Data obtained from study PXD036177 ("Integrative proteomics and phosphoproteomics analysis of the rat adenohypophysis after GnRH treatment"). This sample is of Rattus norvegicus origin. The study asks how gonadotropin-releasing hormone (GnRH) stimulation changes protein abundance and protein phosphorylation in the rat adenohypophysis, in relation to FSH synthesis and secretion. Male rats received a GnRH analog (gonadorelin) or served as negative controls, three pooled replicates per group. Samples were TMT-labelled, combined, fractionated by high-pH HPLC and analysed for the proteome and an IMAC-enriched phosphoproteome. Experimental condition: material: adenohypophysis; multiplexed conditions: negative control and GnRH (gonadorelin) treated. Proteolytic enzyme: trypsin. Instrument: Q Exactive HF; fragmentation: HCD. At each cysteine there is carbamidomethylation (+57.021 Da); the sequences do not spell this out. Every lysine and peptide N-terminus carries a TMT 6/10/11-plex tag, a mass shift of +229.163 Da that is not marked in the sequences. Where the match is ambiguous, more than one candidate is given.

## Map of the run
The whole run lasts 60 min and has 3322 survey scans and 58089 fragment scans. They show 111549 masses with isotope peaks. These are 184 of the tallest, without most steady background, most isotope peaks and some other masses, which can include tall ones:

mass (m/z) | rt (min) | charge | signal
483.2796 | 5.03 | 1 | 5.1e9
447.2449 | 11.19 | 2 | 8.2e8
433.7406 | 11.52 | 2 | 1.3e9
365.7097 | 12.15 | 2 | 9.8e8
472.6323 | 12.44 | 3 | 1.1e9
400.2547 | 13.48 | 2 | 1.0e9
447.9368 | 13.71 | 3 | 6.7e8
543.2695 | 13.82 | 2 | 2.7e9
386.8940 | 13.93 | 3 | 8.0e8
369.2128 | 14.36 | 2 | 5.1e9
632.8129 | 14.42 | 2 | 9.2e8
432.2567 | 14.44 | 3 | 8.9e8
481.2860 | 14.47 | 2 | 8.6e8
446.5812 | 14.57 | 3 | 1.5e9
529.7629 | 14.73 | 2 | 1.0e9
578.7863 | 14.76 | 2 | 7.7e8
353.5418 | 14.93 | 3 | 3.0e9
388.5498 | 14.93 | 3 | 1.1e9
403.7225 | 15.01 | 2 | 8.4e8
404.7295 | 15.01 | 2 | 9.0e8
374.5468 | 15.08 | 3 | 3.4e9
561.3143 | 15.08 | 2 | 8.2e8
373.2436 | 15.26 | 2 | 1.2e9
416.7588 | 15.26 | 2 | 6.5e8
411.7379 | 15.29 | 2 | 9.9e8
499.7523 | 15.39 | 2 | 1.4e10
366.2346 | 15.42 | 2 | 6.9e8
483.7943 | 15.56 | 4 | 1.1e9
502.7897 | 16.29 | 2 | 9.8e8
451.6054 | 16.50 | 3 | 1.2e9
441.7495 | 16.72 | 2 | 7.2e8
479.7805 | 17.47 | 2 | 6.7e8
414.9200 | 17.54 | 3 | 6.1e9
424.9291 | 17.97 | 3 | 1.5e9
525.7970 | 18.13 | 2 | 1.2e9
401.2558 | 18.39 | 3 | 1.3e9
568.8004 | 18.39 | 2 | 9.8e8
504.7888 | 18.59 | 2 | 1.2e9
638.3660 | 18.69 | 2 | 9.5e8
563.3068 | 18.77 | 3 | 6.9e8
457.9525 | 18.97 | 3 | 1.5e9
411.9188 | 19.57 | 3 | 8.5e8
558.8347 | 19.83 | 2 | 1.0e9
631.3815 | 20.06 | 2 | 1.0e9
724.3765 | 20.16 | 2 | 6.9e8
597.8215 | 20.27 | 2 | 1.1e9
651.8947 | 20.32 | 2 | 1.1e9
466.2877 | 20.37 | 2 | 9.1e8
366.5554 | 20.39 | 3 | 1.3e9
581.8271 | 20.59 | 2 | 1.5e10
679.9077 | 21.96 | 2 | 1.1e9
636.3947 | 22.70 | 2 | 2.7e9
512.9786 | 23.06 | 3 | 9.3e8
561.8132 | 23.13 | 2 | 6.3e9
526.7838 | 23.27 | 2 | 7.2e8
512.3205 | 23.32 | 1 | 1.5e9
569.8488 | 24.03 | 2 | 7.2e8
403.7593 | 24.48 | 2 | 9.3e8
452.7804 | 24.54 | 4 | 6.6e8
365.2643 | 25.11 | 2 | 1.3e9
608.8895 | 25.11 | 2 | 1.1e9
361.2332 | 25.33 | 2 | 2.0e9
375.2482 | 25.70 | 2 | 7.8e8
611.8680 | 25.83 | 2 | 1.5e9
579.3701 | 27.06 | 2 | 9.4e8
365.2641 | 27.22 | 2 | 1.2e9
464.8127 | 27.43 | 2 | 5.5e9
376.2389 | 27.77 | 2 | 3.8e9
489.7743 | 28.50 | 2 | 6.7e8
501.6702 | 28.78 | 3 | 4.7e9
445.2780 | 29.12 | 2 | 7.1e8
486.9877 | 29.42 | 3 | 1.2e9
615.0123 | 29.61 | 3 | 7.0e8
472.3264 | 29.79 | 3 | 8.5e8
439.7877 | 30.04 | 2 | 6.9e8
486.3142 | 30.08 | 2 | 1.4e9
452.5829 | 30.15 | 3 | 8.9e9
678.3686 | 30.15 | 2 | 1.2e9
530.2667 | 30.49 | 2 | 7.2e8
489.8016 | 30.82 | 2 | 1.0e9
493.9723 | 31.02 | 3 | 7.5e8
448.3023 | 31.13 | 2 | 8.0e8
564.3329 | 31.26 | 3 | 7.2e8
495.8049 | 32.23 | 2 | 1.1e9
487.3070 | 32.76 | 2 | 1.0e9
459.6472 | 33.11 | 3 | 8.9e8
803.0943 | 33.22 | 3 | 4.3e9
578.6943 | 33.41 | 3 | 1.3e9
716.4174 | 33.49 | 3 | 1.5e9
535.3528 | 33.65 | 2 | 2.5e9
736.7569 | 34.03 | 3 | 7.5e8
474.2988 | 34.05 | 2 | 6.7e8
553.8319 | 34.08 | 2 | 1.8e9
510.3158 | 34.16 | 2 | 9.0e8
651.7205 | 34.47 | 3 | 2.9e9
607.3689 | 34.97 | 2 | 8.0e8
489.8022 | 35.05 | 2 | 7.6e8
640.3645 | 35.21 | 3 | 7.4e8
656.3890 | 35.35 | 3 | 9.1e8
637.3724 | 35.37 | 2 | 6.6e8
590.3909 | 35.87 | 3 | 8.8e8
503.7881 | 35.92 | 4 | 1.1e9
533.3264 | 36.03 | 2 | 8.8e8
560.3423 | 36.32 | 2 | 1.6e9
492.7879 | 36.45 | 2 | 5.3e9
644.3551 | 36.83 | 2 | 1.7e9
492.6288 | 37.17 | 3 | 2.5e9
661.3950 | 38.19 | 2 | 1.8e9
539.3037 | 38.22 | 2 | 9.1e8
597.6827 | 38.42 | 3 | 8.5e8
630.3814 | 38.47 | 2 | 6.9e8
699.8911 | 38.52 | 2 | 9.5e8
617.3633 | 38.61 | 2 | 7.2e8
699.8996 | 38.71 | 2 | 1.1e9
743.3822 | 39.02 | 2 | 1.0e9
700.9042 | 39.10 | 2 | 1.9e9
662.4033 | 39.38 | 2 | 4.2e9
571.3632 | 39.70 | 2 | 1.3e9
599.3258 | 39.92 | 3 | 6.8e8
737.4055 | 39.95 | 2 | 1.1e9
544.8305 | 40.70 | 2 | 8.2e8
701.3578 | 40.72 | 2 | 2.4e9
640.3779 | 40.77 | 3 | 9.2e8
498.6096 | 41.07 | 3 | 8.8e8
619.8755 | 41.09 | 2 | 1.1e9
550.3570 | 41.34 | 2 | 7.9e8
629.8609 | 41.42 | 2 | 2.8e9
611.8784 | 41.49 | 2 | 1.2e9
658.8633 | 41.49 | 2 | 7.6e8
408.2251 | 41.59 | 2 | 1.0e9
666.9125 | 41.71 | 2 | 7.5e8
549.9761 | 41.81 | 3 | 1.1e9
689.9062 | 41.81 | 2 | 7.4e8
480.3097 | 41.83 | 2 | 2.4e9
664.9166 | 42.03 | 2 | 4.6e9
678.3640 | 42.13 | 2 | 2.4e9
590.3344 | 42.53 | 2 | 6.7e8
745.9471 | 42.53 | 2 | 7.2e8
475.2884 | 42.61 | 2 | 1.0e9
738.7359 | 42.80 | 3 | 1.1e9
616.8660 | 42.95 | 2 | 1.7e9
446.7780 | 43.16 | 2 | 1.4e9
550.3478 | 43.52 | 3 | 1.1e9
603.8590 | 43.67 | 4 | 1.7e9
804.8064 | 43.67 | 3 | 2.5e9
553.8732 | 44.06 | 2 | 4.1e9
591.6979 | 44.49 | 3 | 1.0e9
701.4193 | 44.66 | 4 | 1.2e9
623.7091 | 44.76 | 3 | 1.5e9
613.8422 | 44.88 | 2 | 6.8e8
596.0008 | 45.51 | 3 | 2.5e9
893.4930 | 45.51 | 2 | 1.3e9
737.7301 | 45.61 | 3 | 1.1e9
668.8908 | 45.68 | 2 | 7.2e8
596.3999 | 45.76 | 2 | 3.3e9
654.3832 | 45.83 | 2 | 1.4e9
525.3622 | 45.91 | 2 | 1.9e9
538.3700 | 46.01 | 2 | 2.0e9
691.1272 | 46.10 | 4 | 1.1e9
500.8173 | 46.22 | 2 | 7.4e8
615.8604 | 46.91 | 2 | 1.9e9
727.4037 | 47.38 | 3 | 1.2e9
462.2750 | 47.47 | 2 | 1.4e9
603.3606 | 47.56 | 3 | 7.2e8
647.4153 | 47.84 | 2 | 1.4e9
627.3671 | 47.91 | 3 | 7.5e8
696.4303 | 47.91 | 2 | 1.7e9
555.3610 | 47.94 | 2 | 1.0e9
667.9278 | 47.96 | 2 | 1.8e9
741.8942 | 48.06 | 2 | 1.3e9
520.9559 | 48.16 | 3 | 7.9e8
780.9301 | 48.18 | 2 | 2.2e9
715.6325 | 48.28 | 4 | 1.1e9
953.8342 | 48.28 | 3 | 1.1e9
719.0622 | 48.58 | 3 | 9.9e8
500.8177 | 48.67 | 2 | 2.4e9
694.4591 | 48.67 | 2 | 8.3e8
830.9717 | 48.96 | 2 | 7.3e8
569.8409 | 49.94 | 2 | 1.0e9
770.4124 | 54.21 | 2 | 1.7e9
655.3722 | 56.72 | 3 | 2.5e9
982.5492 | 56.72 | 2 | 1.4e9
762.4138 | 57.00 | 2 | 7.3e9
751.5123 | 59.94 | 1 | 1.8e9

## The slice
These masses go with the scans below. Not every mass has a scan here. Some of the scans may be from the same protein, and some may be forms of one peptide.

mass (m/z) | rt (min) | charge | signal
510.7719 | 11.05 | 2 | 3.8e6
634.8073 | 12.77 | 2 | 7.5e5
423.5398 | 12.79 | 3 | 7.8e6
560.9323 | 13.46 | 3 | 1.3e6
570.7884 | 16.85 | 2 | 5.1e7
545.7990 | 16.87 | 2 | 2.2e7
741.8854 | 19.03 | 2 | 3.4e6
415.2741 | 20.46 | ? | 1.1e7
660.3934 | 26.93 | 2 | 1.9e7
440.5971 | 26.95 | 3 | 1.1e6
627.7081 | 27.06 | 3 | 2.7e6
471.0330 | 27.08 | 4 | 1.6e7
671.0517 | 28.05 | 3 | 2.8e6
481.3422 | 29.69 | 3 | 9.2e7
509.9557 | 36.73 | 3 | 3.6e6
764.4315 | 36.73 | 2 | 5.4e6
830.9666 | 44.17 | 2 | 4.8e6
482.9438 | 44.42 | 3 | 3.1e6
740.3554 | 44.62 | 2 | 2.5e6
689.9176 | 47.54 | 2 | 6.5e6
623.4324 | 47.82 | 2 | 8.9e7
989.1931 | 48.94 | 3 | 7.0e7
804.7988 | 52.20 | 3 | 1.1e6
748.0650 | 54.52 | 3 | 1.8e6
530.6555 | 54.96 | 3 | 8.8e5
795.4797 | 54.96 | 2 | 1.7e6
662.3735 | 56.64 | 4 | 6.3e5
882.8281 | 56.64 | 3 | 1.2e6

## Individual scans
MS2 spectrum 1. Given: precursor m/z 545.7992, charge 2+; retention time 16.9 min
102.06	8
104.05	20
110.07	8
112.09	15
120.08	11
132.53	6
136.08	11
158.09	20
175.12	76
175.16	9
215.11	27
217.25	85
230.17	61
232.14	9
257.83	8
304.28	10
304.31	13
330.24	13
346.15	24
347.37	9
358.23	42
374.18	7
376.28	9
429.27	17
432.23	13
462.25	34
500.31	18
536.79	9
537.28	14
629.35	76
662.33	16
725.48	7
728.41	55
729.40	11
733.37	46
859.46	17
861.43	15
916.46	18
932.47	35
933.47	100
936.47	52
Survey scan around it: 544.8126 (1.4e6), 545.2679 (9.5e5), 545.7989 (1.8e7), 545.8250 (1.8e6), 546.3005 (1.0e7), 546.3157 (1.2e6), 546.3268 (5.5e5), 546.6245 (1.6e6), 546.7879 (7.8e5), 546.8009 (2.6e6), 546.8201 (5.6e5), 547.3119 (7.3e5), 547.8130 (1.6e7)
Best candidate: QAAEVMGR (prob. 0.99)
Explained peaks: 102.06 -> immonium E, 104.05 -> immonium M, 112.09 -> immonium R-NH3, 158.09 -> y1-NH3, 175.12 -> y1, 215.11 -> y2-NH3, 230.17 -> tag ion, 232.14 -> y2, 330.24 -> a1, 346.15 -> y3-NH3, 358.23 -> b1, 429.27 -> b2, 462.25 -> y4, 500.31 -> b3, 536.79 -> precursor-H2O²⁺, 537.28 -> precursor-NH3²⁺, 629.35 -> b4, 662.33 -> y6, 728.41 -> b5, 733.37 -> y7, 859.46 -> b6

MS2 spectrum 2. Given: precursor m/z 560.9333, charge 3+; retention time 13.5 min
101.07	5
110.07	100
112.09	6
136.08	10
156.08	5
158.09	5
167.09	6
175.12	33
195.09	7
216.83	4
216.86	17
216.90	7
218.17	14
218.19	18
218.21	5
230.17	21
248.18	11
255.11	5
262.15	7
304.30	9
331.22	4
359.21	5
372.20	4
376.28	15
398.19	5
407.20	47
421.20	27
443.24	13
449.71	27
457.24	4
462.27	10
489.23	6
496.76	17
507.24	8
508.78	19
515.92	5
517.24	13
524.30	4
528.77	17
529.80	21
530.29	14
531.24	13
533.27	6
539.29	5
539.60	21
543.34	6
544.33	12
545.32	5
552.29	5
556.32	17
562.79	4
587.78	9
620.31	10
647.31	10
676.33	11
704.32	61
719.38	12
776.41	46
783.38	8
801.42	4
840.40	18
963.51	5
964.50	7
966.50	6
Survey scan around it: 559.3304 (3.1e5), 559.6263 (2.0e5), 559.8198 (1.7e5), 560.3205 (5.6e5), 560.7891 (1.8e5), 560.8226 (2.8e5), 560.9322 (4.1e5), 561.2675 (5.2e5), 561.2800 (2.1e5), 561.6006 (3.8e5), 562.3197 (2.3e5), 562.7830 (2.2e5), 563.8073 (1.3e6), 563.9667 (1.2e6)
Best candidate: EACGGHGYLAM[Oxidation]NR (prob. 0.99)
Explained peaks: 110.07 -> immonium H, 112.09 -> immonium R-NH3, 136.08 -> immonium Y, 158.09 -> y1-NH3, 167.09 -> GH-CO internal, 175.12 -> y1, 195.09 -> GH internal, 230.17 -> tag ion, 331.22 -> a1, 359.21 -> b1, 372.20 -> y3-CH4SO, 421.20 -> b6²⁺, 443.24 -> y4-CH4SO, 449.71 -> b7²⁺, 457.24 -> y8-CH4SO²⁺, 489.23 -> y8²⁺, 507.24 -> y4, 531.24 -> b8²⁺, 539.60 -> precursor-CH4SO³⁺, 556.32 -> y5-CH4SO, 587.78 -> b9²⁺, 620.31 -> y5, 647.31 -> b4, 676.33 -> a5, 704.32 -> b5, 719.38 -> y6-CH4SO, 776.41 -> y7-CH4SO, 783.38 -> y6, 840.40 -> y7

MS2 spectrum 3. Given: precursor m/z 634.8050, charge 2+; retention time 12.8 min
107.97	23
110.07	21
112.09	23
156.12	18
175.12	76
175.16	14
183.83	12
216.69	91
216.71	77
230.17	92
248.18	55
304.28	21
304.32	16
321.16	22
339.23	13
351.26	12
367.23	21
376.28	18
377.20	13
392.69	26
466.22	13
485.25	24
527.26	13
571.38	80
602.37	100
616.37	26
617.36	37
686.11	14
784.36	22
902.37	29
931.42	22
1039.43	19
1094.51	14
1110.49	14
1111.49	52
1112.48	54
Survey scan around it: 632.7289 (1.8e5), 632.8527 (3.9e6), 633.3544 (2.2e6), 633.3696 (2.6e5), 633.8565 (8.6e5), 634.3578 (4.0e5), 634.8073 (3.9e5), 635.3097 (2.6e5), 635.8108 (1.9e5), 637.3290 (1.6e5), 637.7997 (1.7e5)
Best candidate: HCQEFYR (prob. 0.95)
Explained peaks: 110.07 -> immonium H, 112.09 -> immonium R-NH3, 175.12 -> y1, 230.17 -> tag ion, 321.16 -> y2-NH3, 339.23 -> a1, 367.23 -> b1, 392.69 -> b4²⁺, 466.22 -> b5²⁺, 485.25 -> y3, 527.26 -> b2, 784.36 -> b4, 902.37 -> y6, 931.42 -> b5, 1094.51 -> b6

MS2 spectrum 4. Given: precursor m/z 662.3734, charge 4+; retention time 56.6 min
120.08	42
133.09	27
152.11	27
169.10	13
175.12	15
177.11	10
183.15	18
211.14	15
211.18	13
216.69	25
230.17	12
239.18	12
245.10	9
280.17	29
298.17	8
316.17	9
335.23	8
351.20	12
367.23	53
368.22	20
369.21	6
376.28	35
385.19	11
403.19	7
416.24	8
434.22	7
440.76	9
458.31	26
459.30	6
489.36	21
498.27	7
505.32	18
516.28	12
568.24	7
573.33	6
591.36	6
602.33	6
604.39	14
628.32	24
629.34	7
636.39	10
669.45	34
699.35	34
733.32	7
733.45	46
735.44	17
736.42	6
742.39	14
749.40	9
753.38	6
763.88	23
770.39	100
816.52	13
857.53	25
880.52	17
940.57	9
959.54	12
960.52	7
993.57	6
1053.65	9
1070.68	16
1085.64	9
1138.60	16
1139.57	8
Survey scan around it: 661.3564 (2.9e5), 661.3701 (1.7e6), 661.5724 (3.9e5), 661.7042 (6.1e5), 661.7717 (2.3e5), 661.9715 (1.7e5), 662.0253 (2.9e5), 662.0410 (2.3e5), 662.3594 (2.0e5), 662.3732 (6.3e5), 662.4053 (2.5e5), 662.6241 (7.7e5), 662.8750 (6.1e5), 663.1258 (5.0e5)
Best candidate: GEPDAAPLSAPAFSLIFPM[Oxidation]LK (prob. 0.99)
Explained peaks: 120.08 -> immonium F, 230.17 -> tag ion, 280.17 -> PLS-H2O internal, 298.17 -> PLS internal, 316.17 -> PAF internal, 335.23 -> y4-CH4SO²⁺, 367.23 -> y4²⁺, 369.21 -> APLS internal, 376.28 -> y1, 416.24 -> b2, 440.76 -> y5²⁺, 489.36 -> y2, 516.28 -> PAFSL internal, 628.32 -> b4, 636.39 -> y3, 669.45 -> y4-CH4SO, 699.35 -> b5, 733.45 -> y4, 742.39 -> a6, 770.39 -> b6, 816.52 -> y5-CH4SO, 880.52 -> y5, 1138.60 -> b10

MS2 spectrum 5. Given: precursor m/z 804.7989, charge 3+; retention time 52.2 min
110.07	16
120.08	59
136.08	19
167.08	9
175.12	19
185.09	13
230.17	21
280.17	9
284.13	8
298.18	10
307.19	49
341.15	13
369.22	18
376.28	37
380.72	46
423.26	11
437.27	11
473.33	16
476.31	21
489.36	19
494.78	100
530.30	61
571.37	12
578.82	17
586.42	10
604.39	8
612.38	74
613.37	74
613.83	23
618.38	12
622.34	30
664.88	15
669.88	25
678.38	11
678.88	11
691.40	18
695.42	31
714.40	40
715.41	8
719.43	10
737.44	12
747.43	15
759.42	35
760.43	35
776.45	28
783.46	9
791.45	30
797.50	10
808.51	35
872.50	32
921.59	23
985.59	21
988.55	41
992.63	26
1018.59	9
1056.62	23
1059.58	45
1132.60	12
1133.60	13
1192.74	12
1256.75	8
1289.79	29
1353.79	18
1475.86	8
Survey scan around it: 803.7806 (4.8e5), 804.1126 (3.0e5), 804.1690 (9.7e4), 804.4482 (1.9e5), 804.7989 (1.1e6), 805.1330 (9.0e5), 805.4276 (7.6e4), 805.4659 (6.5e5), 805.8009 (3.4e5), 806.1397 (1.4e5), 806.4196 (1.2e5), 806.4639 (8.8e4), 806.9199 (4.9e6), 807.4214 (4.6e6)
Best candidate: FVHFIDAPSLALIM[Oxidation]PIVQR (prob. 0.99)
Explained peaks: 110.07 -> immonium H, 120.08 -> immonium F, 167.08 -> PS-H2O internal, 175.12 -> y1, 185.09 -> PS internal, 230.17 -> tag ion, 284.13 -> DAP internal, 298.18 -> b3-H2O²⁺, 307.19 -> b3²⁺, 369.22 -> APSL internal, 380.72 -> b4²⁺, 437.27 -> b5²⁺, 476.31 -> b2, 494.78 -> b6²⁺, 530.30 -> b7²⁺, 578.82 -> b8²⁺, 612.38 -> y5, 613.37 -> b3, 622.34 -> b9²⁺, 669.88 -> b10-H2O²⁺, 678.88 -> b10²⁺, 695.42 -> y6-CH4SO, 714.40 -> b11²⁺, 759.42 -> y6, 760.43 -> b4, 783.46 -> precursor-CH4SO³⁺, 808.51 -> y7-CH4SO, 872.50 -> y7, 921.59 -> y8-CH4SO, 985.59 -> y8, 988.55 -> b6, 992.63 -> y9-CH4SO, 1056.62 -> y9, 1059.58 -> b7, 1192.74 -> y11-CH4SO, 1289.79 -> y12-CH4SO, 1353.79 -> y12, 1475.86 -> y14-CH4SO

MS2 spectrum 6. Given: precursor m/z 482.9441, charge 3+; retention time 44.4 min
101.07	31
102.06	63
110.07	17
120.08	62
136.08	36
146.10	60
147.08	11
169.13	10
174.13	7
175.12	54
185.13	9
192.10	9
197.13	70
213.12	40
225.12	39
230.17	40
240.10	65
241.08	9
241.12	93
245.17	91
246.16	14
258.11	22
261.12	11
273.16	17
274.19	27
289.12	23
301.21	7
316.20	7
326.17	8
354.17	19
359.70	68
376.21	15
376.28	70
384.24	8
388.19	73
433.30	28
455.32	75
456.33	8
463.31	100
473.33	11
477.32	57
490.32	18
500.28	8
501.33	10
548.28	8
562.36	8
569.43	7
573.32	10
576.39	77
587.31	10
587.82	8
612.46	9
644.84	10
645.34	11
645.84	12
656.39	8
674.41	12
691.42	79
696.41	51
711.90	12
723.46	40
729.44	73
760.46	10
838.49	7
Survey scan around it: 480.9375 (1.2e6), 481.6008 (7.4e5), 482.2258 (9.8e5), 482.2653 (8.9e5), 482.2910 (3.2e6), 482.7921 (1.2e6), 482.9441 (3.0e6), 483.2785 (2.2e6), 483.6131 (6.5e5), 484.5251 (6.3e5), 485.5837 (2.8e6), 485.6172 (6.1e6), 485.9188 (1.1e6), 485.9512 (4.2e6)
Best candidate: no peptide assigned

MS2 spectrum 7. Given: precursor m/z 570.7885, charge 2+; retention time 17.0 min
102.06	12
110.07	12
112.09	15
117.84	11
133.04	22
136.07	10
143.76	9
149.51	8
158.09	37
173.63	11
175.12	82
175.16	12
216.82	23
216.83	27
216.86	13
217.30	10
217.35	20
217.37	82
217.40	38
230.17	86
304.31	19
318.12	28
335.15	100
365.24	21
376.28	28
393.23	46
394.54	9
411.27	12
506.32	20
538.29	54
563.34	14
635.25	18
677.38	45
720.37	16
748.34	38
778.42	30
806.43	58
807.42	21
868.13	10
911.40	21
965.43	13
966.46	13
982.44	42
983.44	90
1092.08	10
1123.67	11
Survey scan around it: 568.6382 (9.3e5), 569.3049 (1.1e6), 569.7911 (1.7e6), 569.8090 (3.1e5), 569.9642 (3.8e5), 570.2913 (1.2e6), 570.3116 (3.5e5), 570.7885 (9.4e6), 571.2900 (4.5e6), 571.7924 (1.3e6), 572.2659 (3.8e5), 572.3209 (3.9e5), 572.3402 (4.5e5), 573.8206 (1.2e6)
Best candidate: YIGNECR (prob. 0.99)
Explained peaks: 102.06 -> immonium E, 112.09 -> immonium R-NH3, 133.04 -> immonium C(cam), 136.07 -> immonium Y, 158.09 -> y1-NH3, 175.12 -> y1, 230.17 -> tag ion, 318.12 -> y2-NH3, 335.15 -> y2, 365.24 -> a1, 393.23 -> b1, 506.32 -> b2, 563.34 -> b3, 635.25 -> y5, 677.38 -> b4, 748.34 -> y6, 806.43 -> b5, 966.46 -> b6

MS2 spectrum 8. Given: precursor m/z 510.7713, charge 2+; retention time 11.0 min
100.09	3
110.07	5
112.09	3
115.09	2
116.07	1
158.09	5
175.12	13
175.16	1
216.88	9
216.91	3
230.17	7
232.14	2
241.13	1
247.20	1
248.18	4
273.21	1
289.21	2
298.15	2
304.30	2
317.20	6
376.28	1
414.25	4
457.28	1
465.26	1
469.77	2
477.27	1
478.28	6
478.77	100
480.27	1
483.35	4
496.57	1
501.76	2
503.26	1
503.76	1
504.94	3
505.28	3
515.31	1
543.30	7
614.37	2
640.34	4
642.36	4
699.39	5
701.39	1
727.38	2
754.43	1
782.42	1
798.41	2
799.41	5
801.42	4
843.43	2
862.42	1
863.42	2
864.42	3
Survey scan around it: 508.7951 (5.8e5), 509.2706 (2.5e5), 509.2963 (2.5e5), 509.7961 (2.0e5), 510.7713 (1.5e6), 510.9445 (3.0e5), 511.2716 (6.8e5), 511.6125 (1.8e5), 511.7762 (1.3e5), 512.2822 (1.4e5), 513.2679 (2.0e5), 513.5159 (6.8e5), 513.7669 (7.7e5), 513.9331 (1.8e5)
Best candidate: SPEVGM[Oxidation]R (prob. 0.99)
Explained peaks: 112.09 -> immonium R-NH3, 158.09 -> y1-NH3, 175.12 -> y1, 230.17 -> tag ion, 289.21 -> a1, 317.20 -> b1, 414.25 -> y4-CH4SO, 478.77 -> precursor-CH4SO²⁺, 501.76 -> precursor-H2O²⁺, 515.31 -> a3, 543.30 -> b3, 640.34 -> y6-CH4SO, 642.36 -> b4, 699.39 -> b5, 782.42 -> b6-CH4SO

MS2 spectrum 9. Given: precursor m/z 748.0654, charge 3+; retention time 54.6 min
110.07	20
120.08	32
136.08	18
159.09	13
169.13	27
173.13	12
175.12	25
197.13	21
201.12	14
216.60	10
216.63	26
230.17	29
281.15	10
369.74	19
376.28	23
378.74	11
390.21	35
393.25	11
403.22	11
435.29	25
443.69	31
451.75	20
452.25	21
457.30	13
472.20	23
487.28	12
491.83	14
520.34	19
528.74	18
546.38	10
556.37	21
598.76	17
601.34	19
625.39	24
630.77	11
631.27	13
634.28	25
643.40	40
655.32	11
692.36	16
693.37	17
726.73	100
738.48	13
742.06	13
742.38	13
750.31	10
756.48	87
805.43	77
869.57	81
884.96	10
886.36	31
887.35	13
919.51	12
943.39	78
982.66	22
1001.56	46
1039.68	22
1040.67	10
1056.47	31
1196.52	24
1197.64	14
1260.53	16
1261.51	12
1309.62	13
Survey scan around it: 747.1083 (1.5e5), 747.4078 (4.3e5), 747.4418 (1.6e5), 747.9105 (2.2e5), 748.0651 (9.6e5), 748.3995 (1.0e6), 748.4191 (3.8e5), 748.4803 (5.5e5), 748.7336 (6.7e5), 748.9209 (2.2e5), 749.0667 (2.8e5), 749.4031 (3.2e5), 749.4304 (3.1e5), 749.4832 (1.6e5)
Best candidate: NIVSLLLGM[Oxidation]LGHDEDNTR (prob. 0.99)
Explained peaks: 110.07 -> immonium H, 173.13 -> SL-CO internal, 175.12 -> y1, 201.12 -> SL internal, 230.17 -> tag ion, 390.21 -> y3, 443.69 -> y7²⁺, 457.30 -> b2, 472.20 -> y8²⁺, 528.74 -> y9²⁺, 556.37 -> b3, 598.76 -> y11-CH4SO²⁺, 625.39 -> b4-H2O, 630.77 -> y11²⁺, 631.27 -> y11²⁺ iso1, 634.28 -> y5, 643.40 -> b4, 726.73 -> precursor-CH4SO³⁺, 738.48 -> b5-H2O, 742.06 -> precursor-H2O³⁺, 742.38 -> precursor-NH3³⁺, 756.48 -> b5, 869.57 -> b6, 886.36 -> y7, 943.39 -> y8, 982.66 -> b7, 1056.47 -> y9, 1196.52 -> y11-CH4SO, 1260.53 -> y11, 1309.62 -> y12-CH4SO

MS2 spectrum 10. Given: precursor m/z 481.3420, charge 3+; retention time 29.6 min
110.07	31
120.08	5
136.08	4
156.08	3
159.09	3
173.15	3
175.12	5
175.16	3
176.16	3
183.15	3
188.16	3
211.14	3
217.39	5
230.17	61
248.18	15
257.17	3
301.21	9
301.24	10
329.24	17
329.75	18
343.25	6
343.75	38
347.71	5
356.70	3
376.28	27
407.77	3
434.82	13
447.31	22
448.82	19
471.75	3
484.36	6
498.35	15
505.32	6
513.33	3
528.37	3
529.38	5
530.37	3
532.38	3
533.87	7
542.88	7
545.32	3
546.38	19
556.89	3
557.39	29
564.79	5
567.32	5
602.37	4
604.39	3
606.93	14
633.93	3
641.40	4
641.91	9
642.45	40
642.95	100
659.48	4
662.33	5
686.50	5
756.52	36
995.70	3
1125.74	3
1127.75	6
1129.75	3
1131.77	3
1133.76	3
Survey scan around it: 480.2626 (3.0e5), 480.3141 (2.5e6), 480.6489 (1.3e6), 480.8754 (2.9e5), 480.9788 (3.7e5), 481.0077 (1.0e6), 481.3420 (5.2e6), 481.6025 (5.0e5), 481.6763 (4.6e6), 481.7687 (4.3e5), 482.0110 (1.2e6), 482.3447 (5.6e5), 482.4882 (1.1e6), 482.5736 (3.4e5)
Best candidate: VKPIVAK (prob. 0.99)
Explained peaks: 183.15 -> PI-CO internal, 211.14 -> PI internal, 230.17 -> tag ion, 301.24 -> a1, 329.24 -> b1, 343.75 -> b2²⁺, 376.28 -> y1, 447.31 -> y2, 448.82 -> b4²⁺, 498.35 -> b5²⁺, 528.37 -> y3-H2O, 533.87 -> b6²⁺, 546.38 -> y3, 557.39 -> y6²⁺, 642.45 -> y4-NH3, 659.48 -> y4, 686.50 -> b2, 756.52 -> y5, 995.70 -> b5

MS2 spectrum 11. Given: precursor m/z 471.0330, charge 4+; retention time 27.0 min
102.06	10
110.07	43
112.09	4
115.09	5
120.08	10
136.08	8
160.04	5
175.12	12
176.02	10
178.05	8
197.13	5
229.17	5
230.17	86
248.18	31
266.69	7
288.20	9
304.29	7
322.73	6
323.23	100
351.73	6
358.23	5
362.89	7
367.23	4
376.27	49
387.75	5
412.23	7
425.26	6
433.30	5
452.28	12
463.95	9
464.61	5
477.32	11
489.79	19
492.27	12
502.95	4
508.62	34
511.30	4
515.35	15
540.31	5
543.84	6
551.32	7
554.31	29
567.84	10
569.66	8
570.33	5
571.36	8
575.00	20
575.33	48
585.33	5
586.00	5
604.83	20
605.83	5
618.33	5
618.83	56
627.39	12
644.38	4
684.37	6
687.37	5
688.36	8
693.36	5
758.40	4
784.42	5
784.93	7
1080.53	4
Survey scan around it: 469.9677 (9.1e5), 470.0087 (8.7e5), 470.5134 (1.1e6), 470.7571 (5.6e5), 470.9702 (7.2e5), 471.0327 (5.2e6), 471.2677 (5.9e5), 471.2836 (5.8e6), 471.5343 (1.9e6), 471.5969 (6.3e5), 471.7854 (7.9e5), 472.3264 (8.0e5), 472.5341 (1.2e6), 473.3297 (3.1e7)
Best candidate: FDKEEEIRK (prob. 0.99)
Explained peaks: 102.06 -> immonium E, 112.09 -> immonium R-NH3, 120.08 -> immonium F, 230.17 -> tag ion, 266.69 -> y2²⁺, 323.23 -> y3²⁺, 376.27 -> y1, 387.75 -> y4²⁺, 425.26 -> b3²⁺, 452.28 -> y5²⁺, 463.95 -> y7³⁺, 489.79 -> b4²⁺, 492.27 -> b2, 515.35 -> y2-NH3, 554.31 -> b5²⁺, 618.83 -> b6²⁺

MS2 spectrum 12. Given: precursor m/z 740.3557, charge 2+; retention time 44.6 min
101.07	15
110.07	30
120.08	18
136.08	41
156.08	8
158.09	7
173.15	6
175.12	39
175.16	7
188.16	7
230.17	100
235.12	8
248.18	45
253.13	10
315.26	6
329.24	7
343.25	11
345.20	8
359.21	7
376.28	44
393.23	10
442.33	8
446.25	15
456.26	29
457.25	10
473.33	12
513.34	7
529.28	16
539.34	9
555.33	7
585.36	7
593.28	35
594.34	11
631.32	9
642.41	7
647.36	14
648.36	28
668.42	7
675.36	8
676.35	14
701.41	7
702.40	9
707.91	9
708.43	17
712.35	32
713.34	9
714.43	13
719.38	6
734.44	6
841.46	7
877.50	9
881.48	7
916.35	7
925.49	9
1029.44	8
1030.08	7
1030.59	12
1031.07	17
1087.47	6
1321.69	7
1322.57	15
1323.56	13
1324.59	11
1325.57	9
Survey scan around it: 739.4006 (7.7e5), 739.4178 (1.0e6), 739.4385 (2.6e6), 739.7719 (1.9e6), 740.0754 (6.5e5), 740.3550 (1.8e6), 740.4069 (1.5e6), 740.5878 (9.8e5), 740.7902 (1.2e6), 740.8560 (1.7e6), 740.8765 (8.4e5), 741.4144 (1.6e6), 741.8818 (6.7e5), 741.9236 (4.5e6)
Best candidate: none found

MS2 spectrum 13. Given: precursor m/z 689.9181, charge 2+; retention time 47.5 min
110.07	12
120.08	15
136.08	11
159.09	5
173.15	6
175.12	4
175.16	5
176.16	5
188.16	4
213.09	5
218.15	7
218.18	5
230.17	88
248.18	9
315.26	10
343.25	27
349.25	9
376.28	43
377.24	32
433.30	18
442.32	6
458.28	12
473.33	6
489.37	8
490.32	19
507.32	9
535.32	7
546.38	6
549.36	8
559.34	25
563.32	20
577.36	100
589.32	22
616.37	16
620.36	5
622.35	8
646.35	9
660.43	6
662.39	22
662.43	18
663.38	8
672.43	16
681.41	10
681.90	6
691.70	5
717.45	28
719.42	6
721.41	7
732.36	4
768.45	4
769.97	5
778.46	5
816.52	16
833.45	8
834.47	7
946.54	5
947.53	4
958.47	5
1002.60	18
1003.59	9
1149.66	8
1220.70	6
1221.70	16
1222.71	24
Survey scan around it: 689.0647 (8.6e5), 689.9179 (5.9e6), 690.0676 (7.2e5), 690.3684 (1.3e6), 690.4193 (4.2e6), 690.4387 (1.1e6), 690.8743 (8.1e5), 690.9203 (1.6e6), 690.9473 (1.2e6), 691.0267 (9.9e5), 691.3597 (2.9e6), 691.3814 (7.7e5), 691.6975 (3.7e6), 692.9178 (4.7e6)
Best candidate: FWVGNLGK (prob. 0.99)
Explained peaks: 120.08 -> immonium F, 159.09 -> immonium W, 230.17 -> tag ion, 349.25 -> a1, 376.28 -> y1, 377.24 -> b1, 433.30 -> y2, 535.32 -> a2, 546.38 -> y3, 563.32 -> b2, 660.43 -> y4, 662.39 -> b3, 681.41 -> precursor-NH3²⁺, 717.45 -> y5, 816.52 -> y6, 833.45 -> b5, 946.54 -> b6, 1002.60 -> y7

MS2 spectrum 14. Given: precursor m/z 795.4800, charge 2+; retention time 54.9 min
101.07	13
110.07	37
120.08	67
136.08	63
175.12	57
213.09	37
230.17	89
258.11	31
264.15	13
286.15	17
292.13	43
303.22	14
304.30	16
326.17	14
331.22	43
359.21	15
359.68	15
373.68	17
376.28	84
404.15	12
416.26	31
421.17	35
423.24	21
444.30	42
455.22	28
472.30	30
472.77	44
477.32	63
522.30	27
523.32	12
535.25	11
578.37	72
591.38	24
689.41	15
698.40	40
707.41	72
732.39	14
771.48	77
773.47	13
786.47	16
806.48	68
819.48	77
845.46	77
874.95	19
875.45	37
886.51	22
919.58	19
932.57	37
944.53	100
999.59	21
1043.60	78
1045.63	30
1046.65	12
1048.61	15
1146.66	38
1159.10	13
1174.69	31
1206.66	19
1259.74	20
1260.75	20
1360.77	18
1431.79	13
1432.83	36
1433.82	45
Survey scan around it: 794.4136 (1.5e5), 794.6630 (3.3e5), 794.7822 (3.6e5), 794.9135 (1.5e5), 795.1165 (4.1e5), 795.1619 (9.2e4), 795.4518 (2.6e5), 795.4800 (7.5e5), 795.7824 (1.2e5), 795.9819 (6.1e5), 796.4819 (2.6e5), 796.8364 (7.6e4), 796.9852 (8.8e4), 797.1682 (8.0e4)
Best candidate: TIFLDLIELQR (prob. 0.99)
Explained peaks: 101.07 -> immonium Q, 120.08 -> immonium F, 175.12 -> y1, 230.17 -> tag ion, 286.15 -> y2-NH3, 303.22 -> a1, 331.22 -> b1, 416.26 -> y3, 444.30 -> b2, 591.38 -> b3, 771.48 -> y6, 786.47 -> precursor-H2O²⁺, 819.48 -> b5, 886.51 -> y7, 932.57 -> b6, 999.59 -> y8, 1146.66 -> y9, 1174.69 -> b8, 1259.74 -> y10, 1260.75 -> y10 iso1
Probable second peptide in the scan: ELPEFVVYQEIVETTK, 3+, precursor 794.78. Ions: 376.28 -> y1, 472.30 -> b2, 477.32 -> y2, 578.37 -> y3, 698.40 -> b4, 707.41 -> y4, 806.48 -> y5, 845.46 -> b5, 944.53 -> b6, 1043.60 -> b7, 1048.61 -> y7, 1206.66 -> b8

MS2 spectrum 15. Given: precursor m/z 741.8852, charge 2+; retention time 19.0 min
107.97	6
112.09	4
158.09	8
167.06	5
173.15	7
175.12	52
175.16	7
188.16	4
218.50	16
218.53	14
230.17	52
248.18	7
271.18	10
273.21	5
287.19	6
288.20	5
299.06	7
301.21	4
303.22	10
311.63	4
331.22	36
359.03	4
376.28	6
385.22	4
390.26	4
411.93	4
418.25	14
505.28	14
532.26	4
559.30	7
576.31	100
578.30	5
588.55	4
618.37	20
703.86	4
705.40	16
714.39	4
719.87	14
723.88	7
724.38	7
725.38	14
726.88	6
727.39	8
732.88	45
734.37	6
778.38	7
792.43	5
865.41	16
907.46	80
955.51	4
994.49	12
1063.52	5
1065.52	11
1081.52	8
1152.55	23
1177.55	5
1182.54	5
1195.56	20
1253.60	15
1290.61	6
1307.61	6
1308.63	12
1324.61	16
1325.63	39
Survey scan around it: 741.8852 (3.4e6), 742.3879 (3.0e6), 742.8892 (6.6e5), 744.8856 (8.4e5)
Best candidate: TSSLSSDSSNLR (prob. 0.99)
Explained peaks: 112.09 -> immonium R-NH3, 158.09 -> y1-NH3, 175.12 -> y1, 230.17 -> tag ion, 271.18 -> y2-NH3, 288.20 -> y2, 303.22 -> a1, 331.22 -> b1, 385.22 -> y3-NH3, 390.26 -> a2, 418.25 -> b2, 505.28 -> b3, 576.31 -> y5, 618.37 -> b4, 705.40 -> b5, 732.88 -> precursor-H2O²⁺, 778.38 -> y7, 792.43 -> b6, 865.41 -> y8, 907.46 -> b7, 994.49 -> b8, 1063.52 -> b9-H2O, 1065.52 -> y10, 1081.52 -> b9, 1152.55 -> y11, 1177.55 -> b10-H2O, 1195.56 -> b10

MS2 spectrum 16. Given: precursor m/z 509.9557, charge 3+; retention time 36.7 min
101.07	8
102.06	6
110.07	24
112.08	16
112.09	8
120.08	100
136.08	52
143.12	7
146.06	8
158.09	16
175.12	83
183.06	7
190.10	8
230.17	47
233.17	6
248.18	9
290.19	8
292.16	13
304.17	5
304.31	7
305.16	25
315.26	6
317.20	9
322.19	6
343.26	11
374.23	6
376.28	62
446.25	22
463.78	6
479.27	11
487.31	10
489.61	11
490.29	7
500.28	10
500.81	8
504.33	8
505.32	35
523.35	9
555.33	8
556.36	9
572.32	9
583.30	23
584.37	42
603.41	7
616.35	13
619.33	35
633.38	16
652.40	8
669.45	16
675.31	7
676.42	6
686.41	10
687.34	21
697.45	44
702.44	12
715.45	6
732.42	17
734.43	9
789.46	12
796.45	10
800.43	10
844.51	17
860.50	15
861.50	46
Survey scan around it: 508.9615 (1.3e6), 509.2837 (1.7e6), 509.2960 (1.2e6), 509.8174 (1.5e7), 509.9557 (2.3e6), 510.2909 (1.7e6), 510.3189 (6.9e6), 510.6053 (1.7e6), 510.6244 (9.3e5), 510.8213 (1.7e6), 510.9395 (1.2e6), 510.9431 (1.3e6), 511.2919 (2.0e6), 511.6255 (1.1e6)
Best candidate: LM[Oxidation]EIYQEK (prob. 0.99)
Explained peaks: 101.07 -> immonium Q, 102.06 -> immonium E, 136.08 -> immonium Y, 230.17 -> tag ion, 315.26 -> a1, 343.26 -> b1, 376.28 -> y1, 487.31 -> y2-H2O, 490.29 -> b2, 505.32 -> y2, 616.35 -> y3-NH3, 619.33 -> b3, 633.38 -> y3, 732.42 -> b4, 796.45 -> y4

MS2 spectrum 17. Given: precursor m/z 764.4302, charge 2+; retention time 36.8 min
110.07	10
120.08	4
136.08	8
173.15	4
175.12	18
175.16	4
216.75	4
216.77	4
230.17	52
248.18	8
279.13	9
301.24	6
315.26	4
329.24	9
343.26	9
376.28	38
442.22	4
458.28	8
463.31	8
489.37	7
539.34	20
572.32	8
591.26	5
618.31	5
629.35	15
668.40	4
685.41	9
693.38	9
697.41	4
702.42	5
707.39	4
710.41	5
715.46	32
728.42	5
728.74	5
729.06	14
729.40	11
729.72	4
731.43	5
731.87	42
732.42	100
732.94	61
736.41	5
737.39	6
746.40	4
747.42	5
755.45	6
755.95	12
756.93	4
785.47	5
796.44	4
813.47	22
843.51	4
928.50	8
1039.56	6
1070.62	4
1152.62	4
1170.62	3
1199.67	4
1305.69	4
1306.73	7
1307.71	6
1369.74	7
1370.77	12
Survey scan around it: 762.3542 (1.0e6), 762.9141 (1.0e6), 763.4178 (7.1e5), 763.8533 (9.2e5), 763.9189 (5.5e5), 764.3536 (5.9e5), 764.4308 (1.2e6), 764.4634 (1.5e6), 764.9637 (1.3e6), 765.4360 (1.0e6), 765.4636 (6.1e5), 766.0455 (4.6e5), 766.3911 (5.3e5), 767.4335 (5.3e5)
Same neutral mass as scan 16, in a different charge state and at about the same time. Recurring here: that scan's b1, b4, y1 and y4.
Best candidate: LM[Oxidation]EIYQEK (prob. 0.90)
Explained peaks: 136.08 -> immonium Y, 230.17 -> tag ion, 315.26 -> a1, 343.26 -> b1, 376.28 -> y1, 732.42 -> b4, 796.44 -> y4
Probable second peptide in the scan: VENLQPEIK, 2+, precursor 764.46. Ions: 458.28 -> b2, 572.32 -> b3, 685.41 -> b4, 715.46 -> y4, 813.47 -> b5, 1039.56 -> b7

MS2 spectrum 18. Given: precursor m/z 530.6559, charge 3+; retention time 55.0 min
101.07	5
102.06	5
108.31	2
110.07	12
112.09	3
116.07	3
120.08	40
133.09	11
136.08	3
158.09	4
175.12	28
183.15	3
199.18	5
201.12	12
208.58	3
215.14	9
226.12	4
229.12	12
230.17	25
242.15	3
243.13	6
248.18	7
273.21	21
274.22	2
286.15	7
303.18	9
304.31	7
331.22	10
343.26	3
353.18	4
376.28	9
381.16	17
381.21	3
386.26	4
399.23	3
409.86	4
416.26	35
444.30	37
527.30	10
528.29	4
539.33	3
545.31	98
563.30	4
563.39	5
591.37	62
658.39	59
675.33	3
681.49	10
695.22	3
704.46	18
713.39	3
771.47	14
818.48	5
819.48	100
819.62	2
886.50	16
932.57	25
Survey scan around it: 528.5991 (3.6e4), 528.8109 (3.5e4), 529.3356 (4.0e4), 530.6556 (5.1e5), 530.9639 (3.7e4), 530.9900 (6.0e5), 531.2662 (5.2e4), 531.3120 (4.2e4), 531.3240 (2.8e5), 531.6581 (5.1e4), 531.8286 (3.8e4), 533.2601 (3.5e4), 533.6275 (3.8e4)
Same neutral mass as scan 14, in a different charge state and at about the same time. Shared peaks include scan 14's b2, b3, b5, b6, y1, y3, y6 and y7.
Best candidate: TIFLDLIELQR (prob. 0.99)
Explained peaks: 101.07 -> immonium Q, 102.06 -> immonium E, 112.09 -> immonium R-NH3, 120.08 -> immonium F, 158.09 -> y1-NH3, 175.12 -> y1, 201.12 -> LD-CO internal, 215.14 -> IE-CO internal, 229.12 -> LD internal, 230.17 -> tag ion, 242.15 -> LQ internal, 243.13 -> IE internal, 286.15 -> y2-NH3, 303.18 -> y2, 331.22 -> b1, 399.23 -> y3-NH3, 416.26 -> y3, 444.30 -> b2, 527.30 -> y4-H2O, 528.29 -> y4-NH3, 545.31 -> y4, 591.37 -> b3, 658.39 -> y5, 704.46 -> b4, 771.47 -> y6, 819.48 -> b5, 886.50 -> y7, 932.57 -> b6

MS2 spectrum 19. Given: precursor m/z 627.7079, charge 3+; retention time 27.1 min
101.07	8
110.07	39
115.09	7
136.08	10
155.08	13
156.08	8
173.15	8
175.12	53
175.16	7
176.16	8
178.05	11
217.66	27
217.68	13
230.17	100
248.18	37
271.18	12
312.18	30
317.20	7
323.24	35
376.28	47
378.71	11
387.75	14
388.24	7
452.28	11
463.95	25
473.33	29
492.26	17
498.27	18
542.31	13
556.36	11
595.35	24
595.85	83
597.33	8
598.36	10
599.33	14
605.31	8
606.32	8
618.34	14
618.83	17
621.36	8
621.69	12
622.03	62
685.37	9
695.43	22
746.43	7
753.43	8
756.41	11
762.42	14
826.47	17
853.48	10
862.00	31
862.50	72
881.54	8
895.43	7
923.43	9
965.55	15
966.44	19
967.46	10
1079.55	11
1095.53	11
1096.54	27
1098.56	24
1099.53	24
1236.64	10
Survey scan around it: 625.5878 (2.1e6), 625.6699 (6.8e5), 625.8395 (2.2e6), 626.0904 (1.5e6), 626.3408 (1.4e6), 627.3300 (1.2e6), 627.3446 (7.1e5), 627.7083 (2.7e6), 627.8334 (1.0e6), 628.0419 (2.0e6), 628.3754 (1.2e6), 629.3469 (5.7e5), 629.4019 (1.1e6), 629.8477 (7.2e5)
Same neutral mass as scan 11, in a different charge state and at about the same time. Shared peaks include scan 11's b2, b6²⁺, y1, y3²⁺, y4²⁺, y5²⁺ and y7³⁺.
Best candidate: FDKEEEIRK (prob. 0.99)
Explained peaks: 230.17 -> tag ion, 323.24 -> y3²⁺, 376.28 -> y1, 387.75 -> y4²⁺, 452.28 -> y5²⁺, 463.95 -> y7³⁺, 492.26 -> b2, 618.83 -> b6²⁺, 621.69 -> precursor-H2O³⁺, 622.03 -> precursor-NH3³⁺, 695.43 -> y7²⁺, 753.43 -> b8²⁺, 1236.64 -> b6

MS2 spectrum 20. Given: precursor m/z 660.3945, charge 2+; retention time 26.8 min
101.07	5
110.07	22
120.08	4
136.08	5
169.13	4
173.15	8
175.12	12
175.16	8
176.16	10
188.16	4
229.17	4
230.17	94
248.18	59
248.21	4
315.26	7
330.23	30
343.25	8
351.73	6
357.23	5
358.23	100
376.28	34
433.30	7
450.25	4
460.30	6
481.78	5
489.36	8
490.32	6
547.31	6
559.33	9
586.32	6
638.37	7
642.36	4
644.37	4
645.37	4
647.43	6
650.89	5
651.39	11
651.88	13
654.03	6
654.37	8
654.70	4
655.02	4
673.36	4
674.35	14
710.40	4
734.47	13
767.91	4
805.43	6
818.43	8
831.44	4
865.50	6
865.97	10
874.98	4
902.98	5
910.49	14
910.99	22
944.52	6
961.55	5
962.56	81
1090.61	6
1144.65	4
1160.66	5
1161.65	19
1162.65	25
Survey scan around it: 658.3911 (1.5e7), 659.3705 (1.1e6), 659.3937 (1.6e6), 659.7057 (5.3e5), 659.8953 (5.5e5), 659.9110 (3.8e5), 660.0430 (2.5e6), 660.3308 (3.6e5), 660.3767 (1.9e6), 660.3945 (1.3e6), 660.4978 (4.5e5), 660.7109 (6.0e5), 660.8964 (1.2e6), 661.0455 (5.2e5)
Best candidate: QPMSGTLK (prob. 0.99)
Explained peaks: 101.07 -> immonium Q, 230.17 -> tag ion, 330.23 -> a1, 358.23 -> b1, 376.28 -> y1, 481.78 -> y7²⁺, 489.36 -> y2, 586.32 -> b3, 647.43 -> y4, 651.39 -> precursor-H2O²⁺, 651.88 -> precursor-NH3²⁺, 673.36 -> b4, 734.47 -> y5, 865.50 -> y6, 944.52 -> b7, 962.56 -> y7

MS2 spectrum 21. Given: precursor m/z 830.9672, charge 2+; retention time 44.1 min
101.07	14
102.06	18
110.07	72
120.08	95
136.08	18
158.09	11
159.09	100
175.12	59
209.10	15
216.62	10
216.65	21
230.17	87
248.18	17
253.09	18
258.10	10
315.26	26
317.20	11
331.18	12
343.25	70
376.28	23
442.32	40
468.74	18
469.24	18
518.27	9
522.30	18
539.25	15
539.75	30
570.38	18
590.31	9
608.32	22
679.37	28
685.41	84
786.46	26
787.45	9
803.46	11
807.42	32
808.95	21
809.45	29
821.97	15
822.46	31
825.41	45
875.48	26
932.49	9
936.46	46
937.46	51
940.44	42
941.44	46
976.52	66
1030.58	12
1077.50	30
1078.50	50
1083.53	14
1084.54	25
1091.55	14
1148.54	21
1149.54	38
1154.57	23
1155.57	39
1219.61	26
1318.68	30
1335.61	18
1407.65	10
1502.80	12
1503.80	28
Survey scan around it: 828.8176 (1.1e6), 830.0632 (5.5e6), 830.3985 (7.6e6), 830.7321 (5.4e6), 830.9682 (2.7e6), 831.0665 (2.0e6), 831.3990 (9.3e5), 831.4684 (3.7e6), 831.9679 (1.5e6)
Best candidate: LVQDTPFLTGQGR (prob. 0.99)
Explained peaks: 101.07 -> immonium Q, 120.08 -> immonium F, 158.09 -> y1-NH3, 175.12 -> y1, 230.17 -> tag ion, 315.26 -> a1, 343.25 -> b1, 442.32 -> b2, 518.27 -> y5, 570.38 -> b3, 685.41 -> b4, 786.46 -> b5, 821.97 -> precursor-H2O²⁺, 875.48 -> y8, 976.52 -> y9, 1030.58 -> b7, 1091.55 -> y10, 1219.61 -> y11, 1318.68 -> y12
Probable second peptide in the scan: SFGSAQEFAWAHDSSEYAIR, 3+, precursor 830.06. Ions: 522.30 -> y4, 608.32 -> b4, 679.37 -> b5, 807.42 -> b6, 825.41 -> y7, 936.46 -> b7, 940.44 -> y8, 1077.50 -> y9, 1083.53 -> b8, 1148.54 -> y10, 1154.57 -> b9

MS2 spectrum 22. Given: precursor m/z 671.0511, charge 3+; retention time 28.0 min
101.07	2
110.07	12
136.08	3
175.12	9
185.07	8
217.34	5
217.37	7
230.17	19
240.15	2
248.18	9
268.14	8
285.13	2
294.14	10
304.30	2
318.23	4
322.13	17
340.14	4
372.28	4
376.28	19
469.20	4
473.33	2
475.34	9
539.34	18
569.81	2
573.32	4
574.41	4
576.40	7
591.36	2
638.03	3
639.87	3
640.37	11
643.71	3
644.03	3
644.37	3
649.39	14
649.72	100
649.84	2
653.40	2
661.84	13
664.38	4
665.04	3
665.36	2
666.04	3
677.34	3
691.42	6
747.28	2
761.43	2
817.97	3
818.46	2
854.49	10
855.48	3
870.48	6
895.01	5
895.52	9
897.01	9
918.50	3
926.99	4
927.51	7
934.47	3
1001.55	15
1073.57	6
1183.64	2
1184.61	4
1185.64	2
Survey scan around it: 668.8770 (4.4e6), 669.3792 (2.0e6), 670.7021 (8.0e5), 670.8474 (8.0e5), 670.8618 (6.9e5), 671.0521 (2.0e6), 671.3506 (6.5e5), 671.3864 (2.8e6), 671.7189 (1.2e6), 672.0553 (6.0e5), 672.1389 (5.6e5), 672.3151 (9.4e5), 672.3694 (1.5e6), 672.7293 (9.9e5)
Best candidate: M[Oxidation]ISEIDKEGTGK (prob. 0.90)
Explained peaks: 230.17 -> tag ion, 376.28 -> y1, 539.34 -> y6²⁺, 591.36 -> y4, 649.72 -> precursor-CH4SO³⁺, 653.40 -> y8²⁺, 665.04 -> precursor-H2O³⁺, 665.36 -> precursor-NH3³⁺, 761.43 -> y10²⁺, 817.97 -> y11²⁺, 934.47 -> b6

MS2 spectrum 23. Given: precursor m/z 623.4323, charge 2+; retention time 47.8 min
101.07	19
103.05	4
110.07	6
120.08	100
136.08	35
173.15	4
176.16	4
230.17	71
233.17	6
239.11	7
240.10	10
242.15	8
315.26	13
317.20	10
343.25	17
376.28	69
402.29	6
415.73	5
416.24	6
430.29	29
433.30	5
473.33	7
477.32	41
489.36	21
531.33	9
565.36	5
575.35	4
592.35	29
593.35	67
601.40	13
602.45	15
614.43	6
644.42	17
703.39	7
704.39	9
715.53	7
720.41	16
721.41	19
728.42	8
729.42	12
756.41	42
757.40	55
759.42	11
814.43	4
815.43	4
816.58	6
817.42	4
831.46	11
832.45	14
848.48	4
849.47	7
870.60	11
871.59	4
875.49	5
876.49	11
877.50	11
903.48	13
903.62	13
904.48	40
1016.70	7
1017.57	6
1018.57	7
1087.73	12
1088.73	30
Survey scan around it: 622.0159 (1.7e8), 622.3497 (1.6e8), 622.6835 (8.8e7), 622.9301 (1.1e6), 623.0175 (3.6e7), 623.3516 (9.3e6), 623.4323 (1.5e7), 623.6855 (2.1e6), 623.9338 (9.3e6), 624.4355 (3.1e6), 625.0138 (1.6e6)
Best candidate: LSTLLIK (prob. 0.98)
Explained peaks: 230.17 -> tag ion, 315.26 -> a1, 343.25 -> b1, 376.28 -> y1, 402.29 -> a2, 430.29 -> b2, 489.36 -> y2, 531.33 -> b3, 602.45 -> y3, 614.43 -> precursor-H2O²⁺, 644.42 -> b4, 715.53 -> y4, 816.58 -> y5, 870.60 -> b6, 903.62 -> y6
Probable second peptide in the scan: SLYYFIQQDTK, 3+, precursor 622.02. Ions: 477.32 -> y2, 592.35 -> y3, 593.35 -> b3, 720.41 -> y4, 756.41 -> b4, 903.48 -> b5

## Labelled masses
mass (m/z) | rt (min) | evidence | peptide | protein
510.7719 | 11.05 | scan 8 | SPEVGM[Oxidation]R | Gcn1
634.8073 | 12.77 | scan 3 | HCQEFYR | Card19
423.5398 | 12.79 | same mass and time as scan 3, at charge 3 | HCQEFYR | Card19
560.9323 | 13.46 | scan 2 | EACGGHGYLAM[Oxidation]NR | Acox3
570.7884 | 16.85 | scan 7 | YIGNECR | Gcn1
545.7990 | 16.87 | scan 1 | QAAEVMGR | Gcn1
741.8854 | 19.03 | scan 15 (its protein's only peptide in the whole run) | TSSLSSDSSNLR | Dbndd2 (rests on one peptide)
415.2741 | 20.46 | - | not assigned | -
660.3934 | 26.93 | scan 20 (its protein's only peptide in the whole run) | QPMSGTLK | Sfr1 (rests on one peptide)
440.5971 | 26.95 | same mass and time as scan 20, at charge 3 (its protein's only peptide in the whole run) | QPMSGTLK | Sfr1 (rests on one peptide)
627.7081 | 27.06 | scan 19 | FDKEEEIRK | Gcn1
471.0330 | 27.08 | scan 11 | FDKEEEIRK | Gcn1
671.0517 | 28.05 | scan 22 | M[Oxidation]ISEIDKEGTGK | Cetn2
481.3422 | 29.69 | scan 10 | VKPIVAK | Gcn1
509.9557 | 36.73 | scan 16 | LM[Oxidation]EIYQEK | Gcn1
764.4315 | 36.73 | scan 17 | LM[Oxidation]EIYQEK | Gcn1
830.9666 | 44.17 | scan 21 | LVQDTPFLTGQGR | Card19
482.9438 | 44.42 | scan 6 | not assigned | -
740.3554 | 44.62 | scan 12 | not assigned | -
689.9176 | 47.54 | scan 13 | FWVGNLGK | Acox3
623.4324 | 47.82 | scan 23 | LSTLLIK | Gcn1
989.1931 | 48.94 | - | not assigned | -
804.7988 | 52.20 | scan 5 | FVHFIDAPSLALIM[Oxidation]PIVQR | Gcn1
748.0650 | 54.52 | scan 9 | NIVSLLLGM[Oxidation]LGHDEDNTR | Gcn1
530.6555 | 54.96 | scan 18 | TIFLDLIELQR | Acox3
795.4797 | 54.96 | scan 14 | TIFLDLIELQR | Acox3
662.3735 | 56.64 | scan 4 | GEPDAAPLSAPAFSLIFPM[Oxidation]LK | Gcn1
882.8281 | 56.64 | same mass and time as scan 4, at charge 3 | GEPDAAPLSAPAFSLIFPM[Oxidation]LK | Gcn1

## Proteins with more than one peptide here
- Scans 1, 4, 5, 7, 8, 9, 10, 11, 16, 17, 19 and 23: 10 peptides of Stalled ribosome sensor GCN1 (Gcn1, F1LRI5). These scans cover residues 966-986, 1135-1143, 1193-1208, 1337-1343, 1604-1622, 2162-2168, 2241-2247, 2426-2443 and 2551-2557 of its 2671 residues.
- Scans 2, 13, 14 and 18: 3 peptides of Acyl-coenzyme A oxidase (Acox3, A0A8I6AGJ0). These scans cover residues 195-202, 372-382 and 424-436 of its 718 residues.
- Scans 3 and 21: 2 peptides of Caspase recruitment domain-containing protein 19 (Card19, A0A0G2K7J6). These scans cover residues 44-56 and 110-116 of its 217 residues.